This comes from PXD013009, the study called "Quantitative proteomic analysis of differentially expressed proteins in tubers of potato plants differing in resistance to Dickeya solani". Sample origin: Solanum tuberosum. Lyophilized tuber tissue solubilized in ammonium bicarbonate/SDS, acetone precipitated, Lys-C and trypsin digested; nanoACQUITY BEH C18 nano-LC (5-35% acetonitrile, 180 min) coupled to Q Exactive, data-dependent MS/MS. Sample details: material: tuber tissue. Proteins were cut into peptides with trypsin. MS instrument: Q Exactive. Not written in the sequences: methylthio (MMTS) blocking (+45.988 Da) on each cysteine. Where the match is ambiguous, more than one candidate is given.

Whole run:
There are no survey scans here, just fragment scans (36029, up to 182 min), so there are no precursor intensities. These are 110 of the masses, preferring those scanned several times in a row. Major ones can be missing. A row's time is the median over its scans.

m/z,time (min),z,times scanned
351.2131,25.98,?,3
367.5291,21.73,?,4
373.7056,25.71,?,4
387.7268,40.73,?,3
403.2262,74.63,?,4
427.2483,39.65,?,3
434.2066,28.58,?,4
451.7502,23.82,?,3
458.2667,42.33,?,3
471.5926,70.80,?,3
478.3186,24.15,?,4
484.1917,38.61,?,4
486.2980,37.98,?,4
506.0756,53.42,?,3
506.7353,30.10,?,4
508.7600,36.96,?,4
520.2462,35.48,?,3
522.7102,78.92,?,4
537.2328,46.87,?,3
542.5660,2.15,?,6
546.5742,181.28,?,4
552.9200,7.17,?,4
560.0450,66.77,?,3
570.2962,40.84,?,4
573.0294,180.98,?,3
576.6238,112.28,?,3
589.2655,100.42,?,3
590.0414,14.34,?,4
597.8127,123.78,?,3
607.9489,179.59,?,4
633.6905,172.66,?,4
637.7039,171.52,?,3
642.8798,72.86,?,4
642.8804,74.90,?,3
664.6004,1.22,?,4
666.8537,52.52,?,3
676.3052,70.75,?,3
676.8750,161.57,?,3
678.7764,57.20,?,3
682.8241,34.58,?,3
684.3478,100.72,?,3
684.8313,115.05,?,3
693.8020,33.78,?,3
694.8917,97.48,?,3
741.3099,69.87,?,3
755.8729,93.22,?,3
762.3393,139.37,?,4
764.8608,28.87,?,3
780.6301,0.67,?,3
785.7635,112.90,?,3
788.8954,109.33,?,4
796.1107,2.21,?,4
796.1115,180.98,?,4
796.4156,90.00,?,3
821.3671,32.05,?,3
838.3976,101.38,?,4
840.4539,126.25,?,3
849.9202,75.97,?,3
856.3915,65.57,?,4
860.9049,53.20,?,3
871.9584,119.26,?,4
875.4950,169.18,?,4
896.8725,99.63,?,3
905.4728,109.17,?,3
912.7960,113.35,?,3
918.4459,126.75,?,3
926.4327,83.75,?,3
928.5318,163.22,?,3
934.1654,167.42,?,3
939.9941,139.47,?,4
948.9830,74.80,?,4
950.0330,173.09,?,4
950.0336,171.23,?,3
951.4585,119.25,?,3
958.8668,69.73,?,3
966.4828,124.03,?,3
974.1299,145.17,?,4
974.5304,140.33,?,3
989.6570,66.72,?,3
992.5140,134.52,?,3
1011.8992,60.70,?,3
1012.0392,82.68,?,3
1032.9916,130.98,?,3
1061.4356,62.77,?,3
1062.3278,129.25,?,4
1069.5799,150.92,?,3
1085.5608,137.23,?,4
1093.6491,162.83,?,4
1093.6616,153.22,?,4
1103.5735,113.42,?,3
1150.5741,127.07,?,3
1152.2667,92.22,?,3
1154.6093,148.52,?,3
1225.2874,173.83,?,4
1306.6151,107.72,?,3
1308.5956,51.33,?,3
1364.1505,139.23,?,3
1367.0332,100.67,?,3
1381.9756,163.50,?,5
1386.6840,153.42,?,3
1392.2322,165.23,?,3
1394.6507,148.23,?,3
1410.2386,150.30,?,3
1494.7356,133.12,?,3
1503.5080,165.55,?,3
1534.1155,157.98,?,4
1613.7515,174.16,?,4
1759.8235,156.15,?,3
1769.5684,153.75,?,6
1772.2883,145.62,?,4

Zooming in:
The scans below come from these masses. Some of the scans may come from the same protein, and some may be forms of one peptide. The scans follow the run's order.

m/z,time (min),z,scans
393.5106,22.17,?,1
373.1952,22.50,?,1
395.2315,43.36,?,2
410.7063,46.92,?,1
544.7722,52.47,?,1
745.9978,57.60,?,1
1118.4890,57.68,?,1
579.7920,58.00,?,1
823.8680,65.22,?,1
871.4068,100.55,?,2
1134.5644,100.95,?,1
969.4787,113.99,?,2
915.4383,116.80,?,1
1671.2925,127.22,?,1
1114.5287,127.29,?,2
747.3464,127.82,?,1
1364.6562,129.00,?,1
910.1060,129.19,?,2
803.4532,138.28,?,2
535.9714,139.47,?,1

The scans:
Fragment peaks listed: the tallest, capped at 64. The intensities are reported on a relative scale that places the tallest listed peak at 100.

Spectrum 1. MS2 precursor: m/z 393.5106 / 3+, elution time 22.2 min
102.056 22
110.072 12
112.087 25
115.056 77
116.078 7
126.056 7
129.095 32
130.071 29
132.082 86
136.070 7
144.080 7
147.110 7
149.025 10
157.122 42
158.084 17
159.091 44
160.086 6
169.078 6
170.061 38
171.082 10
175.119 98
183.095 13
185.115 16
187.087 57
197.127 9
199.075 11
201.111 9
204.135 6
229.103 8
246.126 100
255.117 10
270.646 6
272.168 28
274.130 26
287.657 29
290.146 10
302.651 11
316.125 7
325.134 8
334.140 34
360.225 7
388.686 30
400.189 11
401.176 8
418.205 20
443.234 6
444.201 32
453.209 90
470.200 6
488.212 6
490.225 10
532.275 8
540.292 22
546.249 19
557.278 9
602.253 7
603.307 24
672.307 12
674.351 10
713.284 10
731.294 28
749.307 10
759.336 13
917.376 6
Best match: SWESDRQDR (confident)
What each peak is:
y1: 175.119
y2: 290.146
y3: 418.205
y4^2: 287.657
y6^2: 388.686
y7^2: 453.209
y8^2: 546.249
y3-NH3: 401.176
y4-NH3: 557.278
y5-NH3: 672.307
y6-NH3: 759.336
y7-H2O^2: 444.201
a2: 246.126
internal-ESDR: 488.212
Imm-E: 102.056
Imm-R-NH3: 112.087
Imm-W: 159.091

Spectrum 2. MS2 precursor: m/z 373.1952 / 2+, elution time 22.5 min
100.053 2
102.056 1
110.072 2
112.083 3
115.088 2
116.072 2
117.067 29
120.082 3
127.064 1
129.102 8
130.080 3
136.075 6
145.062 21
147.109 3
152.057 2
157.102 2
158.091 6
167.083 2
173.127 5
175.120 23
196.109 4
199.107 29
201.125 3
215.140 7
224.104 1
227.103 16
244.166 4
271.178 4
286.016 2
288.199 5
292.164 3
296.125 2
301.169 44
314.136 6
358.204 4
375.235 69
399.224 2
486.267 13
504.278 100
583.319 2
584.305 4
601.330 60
Best match: GSPESIR (fairly confident)
What each peak is:
y1: 175.120
y3: 375.235
y4: 504.278
y5: 601.330
y5^2: 301.169
b2: 145.062
y1-NH3: 158.091
y2-NH3: 271.178
y3-NH3: 358.204
y4-H2O: 486.267
y5-H2O: 583.319
y5-NH3: 584.305
y5-H2O^2: 292.164
b3-H2O: 224.104
a2: 117.067
internal-PE-CO: 199.107
internal-SI: 201.125
internal-PE: 227.103
internal-SPE-H2O: 296.125
internal-SPE: 314.136
Imm-E: 102.056

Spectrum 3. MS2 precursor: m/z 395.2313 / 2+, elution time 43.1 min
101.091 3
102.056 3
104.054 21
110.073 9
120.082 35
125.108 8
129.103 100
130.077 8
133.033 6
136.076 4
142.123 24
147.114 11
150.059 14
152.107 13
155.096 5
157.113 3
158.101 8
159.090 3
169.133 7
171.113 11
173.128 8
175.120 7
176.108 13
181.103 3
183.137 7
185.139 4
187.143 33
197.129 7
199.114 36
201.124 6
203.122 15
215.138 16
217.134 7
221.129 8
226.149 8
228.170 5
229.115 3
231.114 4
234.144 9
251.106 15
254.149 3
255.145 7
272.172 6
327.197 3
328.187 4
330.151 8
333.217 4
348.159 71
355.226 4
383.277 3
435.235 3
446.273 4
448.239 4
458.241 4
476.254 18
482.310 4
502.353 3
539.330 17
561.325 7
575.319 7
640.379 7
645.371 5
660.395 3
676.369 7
Best match: LTVKPTM (tentative); else ITVKPTM (tentative)
What each peak is for the first candidate:
y1: 150.059
y2: 251.106
y3: 348.159
y4: 476.254
y5: 575.319
y6: 676.369
b2: 215.138
y3-H2O: 330.151
y4-H2O: 458.241
b2-H2O: 197.129
a2: 187.143
Imm-M: 104.054

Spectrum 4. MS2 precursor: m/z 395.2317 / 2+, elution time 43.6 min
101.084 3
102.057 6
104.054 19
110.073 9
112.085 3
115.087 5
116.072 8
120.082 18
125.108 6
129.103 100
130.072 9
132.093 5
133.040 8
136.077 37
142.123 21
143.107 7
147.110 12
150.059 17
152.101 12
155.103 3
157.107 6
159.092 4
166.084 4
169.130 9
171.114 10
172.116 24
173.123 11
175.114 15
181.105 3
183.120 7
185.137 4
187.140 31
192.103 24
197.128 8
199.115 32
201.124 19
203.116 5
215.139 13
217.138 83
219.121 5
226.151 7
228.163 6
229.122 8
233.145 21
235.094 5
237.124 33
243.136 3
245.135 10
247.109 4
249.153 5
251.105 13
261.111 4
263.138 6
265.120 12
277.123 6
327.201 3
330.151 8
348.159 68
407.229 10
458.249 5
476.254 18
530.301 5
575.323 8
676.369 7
Best match: LTVKPTM (tentative); else ITVKPTM (tentative)
What each peak is for the first candidate:
y1: 150.059
y2: 251.105
y3: 348.159
y4: 476.254
y5: 575.323
y6: 676.369
b2: 215.139
y3-H2O: 330.151
y4-H2O: 458.249
b2-H2O: 197.128
internal-KPT: 327.201
Imm-M: 104.054

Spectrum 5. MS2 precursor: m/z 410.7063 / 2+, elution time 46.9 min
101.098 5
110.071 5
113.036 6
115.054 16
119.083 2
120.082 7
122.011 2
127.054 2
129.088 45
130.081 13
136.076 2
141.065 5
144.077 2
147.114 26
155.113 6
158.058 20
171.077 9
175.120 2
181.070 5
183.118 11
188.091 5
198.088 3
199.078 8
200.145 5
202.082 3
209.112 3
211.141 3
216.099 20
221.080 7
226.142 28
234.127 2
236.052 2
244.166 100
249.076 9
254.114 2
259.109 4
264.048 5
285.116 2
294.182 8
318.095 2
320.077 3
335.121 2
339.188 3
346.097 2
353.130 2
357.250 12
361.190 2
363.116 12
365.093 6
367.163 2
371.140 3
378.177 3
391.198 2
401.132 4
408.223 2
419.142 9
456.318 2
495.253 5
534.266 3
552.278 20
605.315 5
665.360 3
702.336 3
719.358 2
Best match: TNCVIPK (confident)
What each peak is:
y1: 147.114
y2: 244.166
y3: 357.250
y4: 456.318
y5: 605.315
y6: 719.358
b2: 216.099
b3: 365.093
y6-NH3: 702.336
b2-H2O: 198.088
internal-NCV: 363.116

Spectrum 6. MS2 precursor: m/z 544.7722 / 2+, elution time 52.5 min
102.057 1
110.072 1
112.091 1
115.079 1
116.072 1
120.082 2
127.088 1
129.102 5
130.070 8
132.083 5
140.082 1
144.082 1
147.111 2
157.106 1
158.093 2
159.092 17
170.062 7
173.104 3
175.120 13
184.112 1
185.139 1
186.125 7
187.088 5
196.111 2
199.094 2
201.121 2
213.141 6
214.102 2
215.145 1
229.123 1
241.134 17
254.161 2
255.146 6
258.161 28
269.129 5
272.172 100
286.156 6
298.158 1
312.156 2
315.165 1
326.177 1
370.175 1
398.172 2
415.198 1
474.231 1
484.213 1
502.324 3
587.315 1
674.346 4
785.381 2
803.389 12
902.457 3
Best match: WVESLSDPR (confident)
What each peak is:
y1: 175.120
y2: 272.172
y4: 474.231
y5: 587.315
y6: 674.346
y7: 803.389
y8: 902.457
b2: 286.156
b3: 415.198
y1-NH3: 158.093
y2-H2O: 254.161
y2-NH3: 255.146
y3-NH3: 370.175
y7-H2O: 785.381
a2: 258.161
Imm-W: 159.092

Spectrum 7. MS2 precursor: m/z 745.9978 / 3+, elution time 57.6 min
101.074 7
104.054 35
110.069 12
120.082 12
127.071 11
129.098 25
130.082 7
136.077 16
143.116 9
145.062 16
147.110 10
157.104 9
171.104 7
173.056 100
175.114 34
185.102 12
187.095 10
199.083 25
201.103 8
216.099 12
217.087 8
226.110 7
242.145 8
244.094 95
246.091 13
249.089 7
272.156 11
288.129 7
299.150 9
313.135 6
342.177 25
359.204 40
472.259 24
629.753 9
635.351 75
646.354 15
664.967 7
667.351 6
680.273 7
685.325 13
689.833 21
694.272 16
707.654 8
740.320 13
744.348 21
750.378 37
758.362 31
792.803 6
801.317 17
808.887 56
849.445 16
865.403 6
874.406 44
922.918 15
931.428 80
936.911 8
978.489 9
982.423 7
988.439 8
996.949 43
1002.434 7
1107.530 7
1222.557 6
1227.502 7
Best match: DGAMNMTHRDEEVDYLPSR (confident)
What each peak is:
y3: 359.204
y5: 635.351
y6: 750.378
y7: 849.445
y8: 978.489
y9: 1107.530
y10: 1222.557
y11^2: 689.833
y12^2: 758.362
y13^2: 808.887
y14^2: 874.406
y15^2: 931.428
y16^2: 996.949
y16^3: 664.967
y18^3: 707.654
b2: 173.056
b3: 244.094
b11^2: 629.753
b12^2: 694.272
b14^2: 801.317
y3-NH3: 342.177
y14-H2O^2: 865.403
y15-NH3^2: 922.918
y16-NH3^2: 988.439
b14-NH3^2: 792.803
a2: 145.062
a3: 216.099
precursor-NH3^3: 740.320
internal-MN: 246.091
Imm-M: 104.054
Imm-H: 110.069
Imm-Y: 136.077

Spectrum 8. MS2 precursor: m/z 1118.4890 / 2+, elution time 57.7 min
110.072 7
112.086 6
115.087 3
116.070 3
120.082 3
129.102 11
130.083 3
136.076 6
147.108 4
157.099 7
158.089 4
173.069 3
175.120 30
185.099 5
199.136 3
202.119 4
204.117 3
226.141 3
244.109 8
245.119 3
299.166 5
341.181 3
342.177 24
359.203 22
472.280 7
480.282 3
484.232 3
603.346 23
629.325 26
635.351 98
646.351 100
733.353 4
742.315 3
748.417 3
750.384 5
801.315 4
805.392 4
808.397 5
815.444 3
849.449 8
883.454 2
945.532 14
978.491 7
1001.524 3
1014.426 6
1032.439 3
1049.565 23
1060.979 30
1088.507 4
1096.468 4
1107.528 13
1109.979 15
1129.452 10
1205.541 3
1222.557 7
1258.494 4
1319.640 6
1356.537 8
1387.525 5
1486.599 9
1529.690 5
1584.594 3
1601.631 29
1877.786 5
The same neutral mass as scan 7, in a different charge state and at about the same time. Shared peaks include that scan's b14^2, y3, y5, y6, y7, y8, y9 and y10.
Best match: DGAMNMTHRDEEVDYLPSR (confident)
What each peak is:
y1: 175.120
y3: 359.203
y4: 472.280
y5: 635.351
y6: 750.384
y7: 849.449
y8: 978.491
y9: 1107.528
y10: 1222.557
y18^2: 1060.979
b9: 1014.426
b10: 1129.452
b11: 1258.494
b12: 1387.525
b13: 1486.599
b14: 1601.631
b14^2: 801.315
b16: 1877.786
y3-NH3: 342.177
y6-NH3: 733.353
y10-NH3: 1205.541
b14-NH3: 1584.594
precursor-NH3^2: 1109.979
Imm-H: 110.072
Imm-R-NH3: 112.086
Imm-Y: 136.076

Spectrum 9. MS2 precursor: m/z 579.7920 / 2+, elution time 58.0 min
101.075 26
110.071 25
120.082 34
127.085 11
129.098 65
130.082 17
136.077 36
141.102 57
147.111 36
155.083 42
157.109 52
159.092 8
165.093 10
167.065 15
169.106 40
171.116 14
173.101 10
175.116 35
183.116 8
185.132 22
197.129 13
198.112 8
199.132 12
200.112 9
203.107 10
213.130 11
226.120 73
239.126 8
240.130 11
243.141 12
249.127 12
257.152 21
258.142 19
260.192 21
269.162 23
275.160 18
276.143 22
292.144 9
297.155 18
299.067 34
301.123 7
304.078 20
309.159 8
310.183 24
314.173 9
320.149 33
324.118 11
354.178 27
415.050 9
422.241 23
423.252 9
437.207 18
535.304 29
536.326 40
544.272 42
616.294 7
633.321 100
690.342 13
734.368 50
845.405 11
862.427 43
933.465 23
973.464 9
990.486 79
Best match: APGAQTPVICR (confident)
What each peak is:
y1: 175.116
y2: 324.118
y5: 633.321
y6: 734.368
y7: 862.427
y8: 933.465
y9: 990.486
y10^2: 544.272
b3: 226.120
b4: 297.155
y1-H2O: 157.109
y5-NH3: 616.294
y7-NH3: 845.405
y9-NH3: 973.464
a2: 141.102
a4: 269.162
internal-PGAQ: 354.178

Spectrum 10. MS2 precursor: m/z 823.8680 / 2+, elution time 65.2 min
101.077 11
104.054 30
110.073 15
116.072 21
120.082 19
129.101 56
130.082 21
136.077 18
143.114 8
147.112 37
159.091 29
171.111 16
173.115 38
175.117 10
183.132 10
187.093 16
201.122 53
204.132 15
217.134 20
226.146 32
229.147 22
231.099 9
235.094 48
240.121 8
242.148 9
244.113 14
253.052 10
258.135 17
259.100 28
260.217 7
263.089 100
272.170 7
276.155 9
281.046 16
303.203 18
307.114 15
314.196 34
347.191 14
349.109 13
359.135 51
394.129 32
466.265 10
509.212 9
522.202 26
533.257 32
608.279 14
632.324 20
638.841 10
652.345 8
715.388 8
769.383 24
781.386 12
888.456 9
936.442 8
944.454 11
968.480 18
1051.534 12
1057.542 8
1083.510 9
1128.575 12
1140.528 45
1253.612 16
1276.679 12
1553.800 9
Best match: ICMLGDAQHVGEAEK (confident)
What each peak is:
y1: 147.112
y2: 276.155
y3: 347.191
y5: 533.257
y6: 632.324
y7: 769.383
y9: 968.480
y10: 1083.510
y11: 1140.528
y12: 1253.612
b2: 263.089
b3: 394.129
y1-H2O: 129.101
a2: 235.094
Imm-M: 104.054
Imm-H: 110.073

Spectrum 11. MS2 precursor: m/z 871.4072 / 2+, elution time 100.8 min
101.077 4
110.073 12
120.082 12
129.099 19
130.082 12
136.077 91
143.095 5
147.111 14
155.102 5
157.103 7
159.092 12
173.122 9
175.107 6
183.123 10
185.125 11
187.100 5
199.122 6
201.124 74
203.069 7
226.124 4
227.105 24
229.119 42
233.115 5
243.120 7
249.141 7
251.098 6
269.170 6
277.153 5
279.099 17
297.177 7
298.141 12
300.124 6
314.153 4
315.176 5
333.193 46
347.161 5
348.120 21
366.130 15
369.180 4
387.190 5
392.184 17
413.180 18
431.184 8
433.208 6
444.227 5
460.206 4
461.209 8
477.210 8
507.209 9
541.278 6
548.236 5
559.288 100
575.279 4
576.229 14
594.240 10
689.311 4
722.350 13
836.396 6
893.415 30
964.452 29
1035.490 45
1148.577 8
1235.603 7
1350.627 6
Best match: DLYDSIAAGNYPEWK (confident)
What each peak is:
y1: 147.111
y2: 333.193
y4: 559.288
y5: 722.350
y6: 836.396
y7: 893.415
y8: 964.452
y9: 1035.490
y10: 1148.577
y11: 1235.603
y12: 1350.627
b2: 229.119
b3: 392.184
b4: 507.209
b5: 594.240
y3-H2O: 444.227
y4-H2O: 541.278
b5-H2O: 576.229
b6-H2O: 689.311
a2: 201.124
internal-PE: 227.105
internal-LY: 277.153
internal-YD: 279.099
internal-YDS-H2O: 348.120
internal-YDS: 366.130
internal-DSIA: 387.190
internal-PEW: 413.180
Imm-Y: 136.077
Imm-W: 159.092

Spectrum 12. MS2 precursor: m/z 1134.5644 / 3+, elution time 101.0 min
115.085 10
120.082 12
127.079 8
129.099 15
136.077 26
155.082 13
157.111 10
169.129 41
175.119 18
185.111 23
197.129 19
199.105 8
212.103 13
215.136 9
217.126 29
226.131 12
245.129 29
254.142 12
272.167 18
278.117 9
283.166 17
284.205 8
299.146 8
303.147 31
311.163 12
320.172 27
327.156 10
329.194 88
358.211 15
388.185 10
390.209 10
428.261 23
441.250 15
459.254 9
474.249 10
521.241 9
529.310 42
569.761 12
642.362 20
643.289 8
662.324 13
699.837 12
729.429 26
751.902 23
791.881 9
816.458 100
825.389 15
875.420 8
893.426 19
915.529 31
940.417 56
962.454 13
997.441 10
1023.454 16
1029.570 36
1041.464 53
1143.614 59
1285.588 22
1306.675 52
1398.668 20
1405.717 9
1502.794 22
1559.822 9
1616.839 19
Best match: YRPSSAYDTPFLTTNAGGPVYNNVSSLTVGPR (confident)
What each peak is:
y1: 175.119
y3: 329.194
y4: 428.261
y5: 529.310
y7: 729.429
y8: 816.458
y9: 915.529
y10: 1029.570
y11: 1143.614
y12: 1306.675
y14: 1502.794
y14^2: 751.902
y15: 1559.822
y16: 1616.839
b2: 320.172
b6: 662.324
b7: 825.389
b8: 940.417
b9: 1041.464
b9^2: 521.241
b10^2: 569.761
b11: 1285.588
b12: 1398.668
b12^2: 699.837
b16^2: 893.426
b2-NH3: 303.147
b9-H2O: 1023.454
b14-H2O^2: 791.881
internal-GP: 155.082
internal-PV: 197.129
internal-GGP: 212.103
internal-PF: 245.129
internal-PFL: 358.211
internal-TTNA: 388.185
Imm-F: 120.082
Imm-Y: 136.077

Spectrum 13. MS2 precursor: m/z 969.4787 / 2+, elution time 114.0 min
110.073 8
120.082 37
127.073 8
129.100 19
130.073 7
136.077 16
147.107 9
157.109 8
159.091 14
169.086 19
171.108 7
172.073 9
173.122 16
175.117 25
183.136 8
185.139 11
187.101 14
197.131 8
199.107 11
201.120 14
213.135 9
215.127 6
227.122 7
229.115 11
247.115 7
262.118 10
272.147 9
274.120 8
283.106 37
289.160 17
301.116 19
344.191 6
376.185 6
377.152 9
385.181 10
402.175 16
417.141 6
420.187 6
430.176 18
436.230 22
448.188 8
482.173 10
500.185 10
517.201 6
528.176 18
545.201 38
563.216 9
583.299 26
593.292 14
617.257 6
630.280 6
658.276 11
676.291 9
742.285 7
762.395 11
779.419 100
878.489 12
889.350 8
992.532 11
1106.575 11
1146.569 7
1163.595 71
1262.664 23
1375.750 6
Best match: EGNFDLVGNNVPVFFNR (confident)
What each peak is:
y1: 175.117
y2: 289.160
y3: 436.230
y4: 583.299
y6: 779.419
y7: 878.489
y8: 992.532
y9: 1106.575
y10: 1163.595
y11: 1262.664
y12: 1375.750
b3: 301.116
b4: 448.188
b5: 563.216
b6: 676.291
y1-H2O: 157.109
y6-NH3: 762.395
y10-NH3: 1146.569
b3-H2O: 283.106
b4-H2O: 430.176
b5-H2O: 545.201
a4: 420.187
internal-GN: 172.073
internal-NF: 262.118
internal-FDL: 376.185
internal-VGNN: 385.181
Imm-F: 120.082

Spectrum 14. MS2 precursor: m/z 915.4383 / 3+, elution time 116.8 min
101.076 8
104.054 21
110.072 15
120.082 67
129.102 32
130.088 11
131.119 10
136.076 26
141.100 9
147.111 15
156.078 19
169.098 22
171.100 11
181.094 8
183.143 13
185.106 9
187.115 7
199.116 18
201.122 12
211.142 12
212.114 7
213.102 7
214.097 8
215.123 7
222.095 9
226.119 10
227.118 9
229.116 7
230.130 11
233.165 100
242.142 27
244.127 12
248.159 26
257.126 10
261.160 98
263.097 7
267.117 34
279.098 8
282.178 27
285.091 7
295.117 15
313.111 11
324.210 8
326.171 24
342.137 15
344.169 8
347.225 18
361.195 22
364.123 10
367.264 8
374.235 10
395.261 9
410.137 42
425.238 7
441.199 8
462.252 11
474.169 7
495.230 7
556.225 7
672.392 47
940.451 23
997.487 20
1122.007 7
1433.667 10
Best match: LFIQTM(ox)DPEDVDKFDFDPLDVTK (fairly confident)
What each peak is:
y1: 147.111
y2: 248.159
y3: 347.225
y4: 462.252
y6: 672.392
y16^2: 940.451
y19^2: 1122.007
b2: 261.160
y1-H2O: 129.102
y1-NH3: 130.088
a2: 233.165
internal-DPL: 326.171
internal-PLDV: 425.238
internal-PEDV: 441.199
internal-PEDVD: 556.225
Imm-M: 104.054
Imm-F: 120.082

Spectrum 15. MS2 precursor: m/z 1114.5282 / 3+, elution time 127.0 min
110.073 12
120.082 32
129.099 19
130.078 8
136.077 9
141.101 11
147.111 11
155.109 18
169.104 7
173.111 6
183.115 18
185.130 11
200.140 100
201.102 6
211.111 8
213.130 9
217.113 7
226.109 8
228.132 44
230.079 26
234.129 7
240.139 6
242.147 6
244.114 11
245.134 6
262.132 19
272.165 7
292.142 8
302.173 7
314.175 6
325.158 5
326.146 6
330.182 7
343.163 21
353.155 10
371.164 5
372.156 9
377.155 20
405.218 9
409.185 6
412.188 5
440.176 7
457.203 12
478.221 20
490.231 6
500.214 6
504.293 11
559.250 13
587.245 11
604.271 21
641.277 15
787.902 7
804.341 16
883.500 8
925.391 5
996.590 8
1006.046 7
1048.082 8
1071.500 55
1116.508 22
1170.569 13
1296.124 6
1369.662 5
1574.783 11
Best match: NIDNFFAENEQLAFNPGHIVPGIYYSEDK (fairly confident)
What each peak is:
y1: 147.111
y4: 478.221
y5: 641.277
y6: 804.341
y9: 1071.500
y10: 1170.569
y14: 1574.783
y14^2: 787.902
y23^2: 1296.124
y24^2: 1369.662
b2: 228.132
b3: 343.163
b4: 457.203
b5: 604.271
b2-NH3: 211.111
b4-NH3: 440.176
b5-NH3: 587.245
a2: 200.140
internal-LA: 185.130
internal-DN: 230.079
internal-PGH: 292.142
internal-NFF: 409.185
internal-IDNF: 490.231
internal-PGHIV: 504.293
Imm-H: 110.073
Imm-F: 120.082
Imm-Y: 136.077

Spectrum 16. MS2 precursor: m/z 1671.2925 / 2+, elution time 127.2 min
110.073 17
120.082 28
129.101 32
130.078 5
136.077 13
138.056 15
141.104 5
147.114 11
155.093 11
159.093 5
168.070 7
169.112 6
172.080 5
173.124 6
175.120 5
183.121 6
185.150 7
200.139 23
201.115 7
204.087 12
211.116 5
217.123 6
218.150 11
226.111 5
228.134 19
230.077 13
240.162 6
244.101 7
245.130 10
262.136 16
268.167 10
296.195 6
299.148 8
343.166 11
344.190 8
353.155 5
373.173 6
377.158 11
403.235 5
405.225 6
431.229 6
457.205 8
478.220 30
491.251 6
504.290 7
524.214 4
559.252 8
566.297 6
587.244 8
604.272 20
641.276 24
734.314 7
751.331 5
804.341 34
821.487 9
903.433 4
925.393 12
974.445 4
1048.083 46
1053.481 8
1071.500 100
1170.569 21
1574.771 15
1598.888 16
Same neutral mass as scan 15, in a different charge state and at about the same time. Shared peaks include scan 15's b5, y1, y4, y5, y6, y9, y10 and y14.
Best match: NIDNFFAENEQLAFNPGHIVPGIYYSEDK (confident)
What each peak is:
y1: 147.114
y2: 262.136
y4: 478.220
y5: 641.276
y6: 804.341
y8: 974.445
y9: 1071.500
y10: 1170.569
y14: 1574.771
b2: 228.134
b3: 343.166
b4: 457.205
b5: 604.272
b6: 751.331
y1-H2O: 129.101
y3-H2O: 373.173
y9-H2O: 1053.481
b5-NH3: 587.244
b6-NH3: 734.314
a2: 200.139
internal-DN: 230.077
internal-PGI: 268.167
internal-PGHI: 405.225
internal-PGIY: 431.229
internal-PGHIV: 504.290
internal-DNFF: 524.214
Imm-H: 110.073
Imm-F: 120.082
Imm-Y: 136.077

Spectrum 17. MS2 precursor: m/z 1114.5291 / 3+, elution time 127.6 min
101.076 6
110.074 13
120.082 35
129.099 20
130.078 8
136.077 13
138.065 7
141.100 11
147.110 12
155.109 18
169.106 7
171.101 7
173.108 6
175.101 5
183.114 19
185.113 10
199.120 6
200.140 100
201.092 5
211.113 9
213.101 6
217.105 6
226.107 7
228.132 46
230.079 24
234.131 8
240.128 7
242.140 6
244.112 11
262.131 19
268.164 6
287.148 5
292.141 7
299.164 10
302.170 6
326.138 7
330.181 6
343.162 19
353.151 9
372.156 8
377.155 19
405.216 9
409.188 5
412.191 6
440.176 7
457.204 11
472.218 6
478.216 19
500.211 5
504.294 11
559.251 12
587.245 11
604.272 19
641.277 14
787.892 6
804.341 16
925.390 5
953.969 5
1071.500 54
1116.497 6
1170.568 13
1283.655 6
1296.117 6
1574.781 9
Same precursor as scan 15. Shared peaks include that scan's y4, y5, y6, y9, y10, y14, y14^2 and y23^2.
Best match: NIDNFFAENEQLAFNPGHIVPGIYYSEDK (confident)
What each peak is:
y1: 147.110
y4: 478.216
y5: 641.277
y6: 804.341
y9: 1071.500
y10: 1170.568
y11: 1283.655
y14: 1574.781
y14^2: 787.892
y17^2: 953.969
y23^2: 1296.117
b2: 228.132
b3: 343.162
b4: 457.204
b5: 604.272
b3-NH3: 326.138
b4-NH3: 440.176
b5-NH3: 587.245
a2: 200.140
internal-DN: 230.079
internal-PGI: 268.164
internal-PGH: 292.141
internal-NFF: 409.188
internal-PGHIV: 504.294
Imm-F: 120.082
Imm-Y: 136.077

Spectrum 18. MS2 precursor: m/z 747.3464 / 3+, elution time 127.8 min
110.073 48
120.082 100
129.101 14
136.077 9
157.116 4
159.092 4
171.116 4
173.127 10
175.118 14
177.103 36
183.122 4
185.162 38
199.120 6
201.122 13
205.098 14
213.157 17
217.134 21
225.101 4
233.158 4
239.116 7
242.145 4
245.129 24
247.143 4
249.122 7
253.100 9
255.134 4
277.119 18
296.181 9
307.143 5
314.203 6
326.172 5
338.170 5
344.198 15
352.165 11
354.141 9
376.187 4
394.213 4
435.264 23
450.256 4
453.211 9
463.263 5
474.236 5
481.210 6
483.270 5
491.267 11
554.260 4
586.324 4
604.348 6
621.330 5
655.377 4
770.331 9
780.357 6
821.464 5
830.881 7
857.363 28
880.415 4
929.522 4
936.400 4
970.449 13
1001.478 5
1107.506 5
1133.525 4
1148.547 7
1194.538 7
Best match: GFFEVTHDISHLSCADFLR (confident)
What each peak is:
y1: 175.118
y5: 621.330
y6: 770.331
y7: 857.363
y8: 970.449
y9: 1107.506
y9^2: 554.260
y10: 1194.538
y13^2: 780.357
y14^2: 830.881
y15^2: 880.415
b2: 205.098
b3: 352.165
b4: 481.210
b10: 1133.525
a2: 177.103
a4: 453.211
internal-VT-CO: 173.127
internal-VT: 201.122
internal-TH: 239.116
internal-FE-CO: 249.122
internal-FE: 277.119
internal-THD: 354.141
internal-FEV: 376.187
Imm-H: 110.073
Imm-F: 120.082

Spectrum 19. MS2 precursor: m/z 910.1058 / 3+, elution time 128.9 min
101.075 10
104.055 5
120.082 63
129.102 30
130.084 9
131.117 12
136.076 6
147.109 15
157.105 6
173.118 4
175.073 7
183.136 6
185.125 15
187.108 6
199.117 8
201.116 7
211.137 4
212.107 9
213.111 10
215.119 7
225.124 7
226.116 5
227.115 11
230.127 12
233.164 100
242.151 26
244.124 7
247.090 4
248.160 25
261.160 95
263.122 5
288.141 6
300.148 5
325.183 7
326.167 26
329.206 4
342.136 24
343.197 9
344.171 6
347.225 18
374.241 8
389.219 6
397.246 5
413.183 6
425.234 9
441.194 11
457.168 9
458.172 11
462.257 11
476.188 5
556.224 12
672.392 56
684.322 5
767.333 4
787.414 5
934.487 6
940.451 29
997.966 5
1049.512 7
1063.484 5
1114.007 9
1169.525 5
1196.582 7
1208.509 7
Compared with scan 14, the neutral mass is about 16.00 Da lighter. Shared peaks include that scan's b2, y2, y3, y4, y6 and y16^2. Shifted by that mass, divided by the ion's charge: scan 14's y19^2 to 1114.007.
Best match: LFIQTMDPEDVDKFDFDPLDVTK (confident)
What each peak is:
y2: 248.160
y3: 347.225
y4: 462.257
y6: 672.392
y7: 787.414
y8: 934.487
y9: 1049.512
y10: 1196.582
y16^2: 940.451
y17^2: 997.966
y18^2: 1063.484
y19^2: 1114.007
b2: 261.160
b3: 374.241
y1-H2O: 129.102
y1-NH3: 130.084
y20-NH3^2: 1169.525
a2: 233.164
internal-IQ: 242.151
internal-IQT: 343.197
internal-FIQ: 389.219
internal-PEDV: 441.194
internal-PEDVD: 556.224
internal-PEDVDK: 684.322
Imm-M: 104.055
Imm-F: 120.082

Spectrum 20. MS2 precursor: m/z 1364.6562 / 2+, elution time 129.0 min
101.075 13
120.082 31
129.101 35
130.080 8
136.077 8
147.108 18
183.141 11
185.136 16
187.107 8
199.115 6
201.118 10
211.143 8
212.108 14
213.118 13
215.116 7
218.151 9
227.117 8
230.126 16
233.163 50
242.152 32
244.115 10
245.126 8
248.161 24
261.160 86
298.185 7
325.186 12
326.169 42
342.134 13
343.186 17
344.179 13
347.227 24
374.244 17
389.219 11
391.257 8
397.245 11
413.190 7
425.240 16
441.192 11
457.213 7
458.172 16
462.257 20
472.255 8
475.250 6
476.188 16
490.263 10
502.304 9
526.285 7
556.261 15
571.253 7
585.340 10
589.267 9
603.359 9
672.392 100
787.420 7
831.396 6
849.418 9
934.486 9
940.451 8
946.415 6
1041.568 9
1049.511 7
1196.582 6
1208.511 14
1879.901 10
The same neutral mass as scan 19, in a different charge state and at about the same time. The peaks in common include scan 19's y3, y4, y6, y7, y8, y9, y10 and y16^2.
Best match: LFIQTMDPEDVDKFDFDPLDVTK (confident)
What each peak is:
y2: 248.161
y3: 347.227
y4: 462.257
y6: 672.392
y7: 787.420
y8: 934.486
y9: 1049.511
y10: 1196.582
y16: 1879.901
y16^2: 940.451
b2: 261.160
b3: 374.244
b4: 502.304
b7: 849.418
y1-H2O: 129.101
b5-H2O: 585.340
a2: 233.163
internal-PL: 211.143
internal-IQ: 242.152
internal-DPL: 326.169
internal-FIQ: 389.219
internal-PLDV: 425.240
internal-FIQT: 490.263
internal-PLDVT: 526.285
Imm-F: 120.082

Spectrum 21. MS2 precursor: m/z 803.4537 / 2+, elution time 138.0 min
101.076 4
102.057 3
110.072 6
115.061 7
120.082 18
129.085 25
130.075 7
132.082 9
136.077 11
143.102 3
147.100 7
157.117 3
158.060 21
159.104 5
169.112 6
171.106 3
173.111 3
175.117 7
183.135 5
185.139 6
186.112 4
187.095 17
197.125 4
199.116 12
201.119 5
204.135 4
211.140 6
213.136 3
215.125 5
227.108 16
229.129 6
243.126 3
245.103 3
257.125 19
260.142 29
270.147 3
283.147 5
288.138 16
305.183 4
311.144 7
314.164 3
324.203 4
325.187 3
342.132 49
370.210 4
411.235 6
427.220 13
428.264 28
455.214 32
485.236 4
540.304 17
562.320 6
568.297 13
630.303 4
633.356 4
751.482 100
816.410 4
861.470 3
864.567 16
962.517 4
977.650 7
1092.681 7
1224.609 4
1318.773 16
Best match: TWPEDLLPLIPVGR (confident)
What each peak is:
y1: 175.117
y4: 428.264
y7: 751.482
y8: 864.567
y9: 977.650
y10: 1092.681
y12: 1318.773
b2: 288.138
y4-NH3: 411.235
a2: 260.142
internal-PED: 342.132
internal-PEDL: 455.214
internal-PEDLL: 568.297
Imm-E: 102.057

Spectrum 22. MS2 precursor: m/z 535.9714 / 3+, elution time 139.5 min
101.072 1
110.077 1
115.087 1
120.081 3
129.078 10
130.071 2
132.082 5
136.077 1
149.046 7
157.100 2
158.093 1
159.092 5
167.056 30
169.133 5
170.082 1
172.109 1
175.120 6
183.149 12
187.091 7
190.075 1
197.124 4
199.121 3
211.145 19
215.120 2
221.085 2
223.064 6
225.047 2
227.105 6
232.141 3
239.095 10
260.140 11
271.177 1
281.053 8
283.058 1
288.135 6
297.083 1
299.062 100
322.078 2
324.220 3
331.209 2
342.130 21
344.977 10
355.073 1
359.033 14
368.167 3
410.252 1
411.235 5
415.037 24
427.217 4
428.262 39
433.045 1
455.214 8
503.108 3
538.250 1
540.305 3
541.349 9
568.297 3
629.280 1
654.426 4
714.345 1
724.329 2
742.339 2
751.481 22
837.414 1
The same neutral mass as scan 21, at another charge. The peaks in common include that scan's b2, y1, y4 and y7.
Best match: TWPEDLLPLIPVGR (confident)
What each peak is:
y1: 175.120
y2: 232.141
y3: 331.209
y4: 428.262
y5: 541.349
y5^2: 271.177
y6: 654.426
y7: 751.481
b2: 288.135
b6: 742.339
y1-NH3: 158.093
y4-H2O: 410.252
y4-NH3: 411.235
b6-H2O: 724.329
b7-H2O: 837.414
a2: 260.140
a6: 714.345
internal-PED: 342.130
internal-PEDL: 455.214
internal-PEDLL: 568.297
Imm-W: 159.092

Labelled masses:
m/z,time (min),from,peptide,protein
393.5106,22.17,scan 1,SWESDRQDR,CAT2 (or a close relative)
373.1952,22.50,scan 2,GSPESIR,CAT2 (or a close relative)
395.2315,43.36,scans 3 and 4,LTVKPTM (I or L uncertain),CAT2 (or a close relative)
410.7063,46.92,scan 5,TNCVIPK,CAT2 (or a close relative)
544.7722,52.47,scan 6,WVESLSDPR,CAT2 (or a close relative)
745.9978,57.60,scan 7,DGAMNMTHRDEEVDYLPSR,CAT2
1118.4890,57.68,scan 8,DGAMNMTHRDEEVDYLPSR,CAT2
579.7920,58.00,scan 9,APGAQTPVICR,CAT2 (or a close relative)
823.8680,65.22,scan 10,ICMLGDAQHVGEAEK,Ribosomal protein L10a (M1AUG5)
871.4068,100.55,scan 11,DLYDSIAAGNYPEWK,CAT2 (or a close relative)
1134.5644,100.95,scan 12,YRPSSAYDTPFLTTNAGGPVYNNVSSLTVGPR,CAT2 (or a close relative)
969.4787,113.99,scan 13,EGNFDLVGNNVPVFFNR,CAT2
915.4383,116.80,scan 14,LFIQTM(ox)DPEDVDKFDFDPLDVTK,CAT2 (or a close relative)
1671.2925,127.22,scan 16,NIDNFFAENEQLAFNPGHIVPGIYYSEDK,CAT2 (or a close relative)
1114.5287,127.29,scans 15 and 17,NIDNFFAENEQLAFNPGHIVPGIYYSEDK,CAT2 (or a close relative)
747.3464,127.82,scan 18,GFFEVTHDISHLSCADFLR,a variant or close relative of CAT2
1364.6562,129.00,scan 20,LFIQTMDPEDVDKFDFDPLDVTK,CAT2 (or a close relative)
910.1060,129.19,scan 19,LFIQTMDPEDVDKFDFDPLDVTK,CAT2 (or a close relative)
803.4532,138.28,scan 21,TWPEDLLPLIPVGR,CAT2 (or a close relative)
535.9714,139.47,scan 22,TWPEDLLPLIPVGR,CAT2 (or a close relative)

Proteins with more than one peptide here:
- Scans 1, 2, 3, 4, 5, 6, 7, 8, 9, 11, 12, 13, 14, 15, 16, 17, 18, 19, 20, 21 and 22: 14 peptides of Catalase isozyme 2 (CAT2, P55312) or of its close relatives.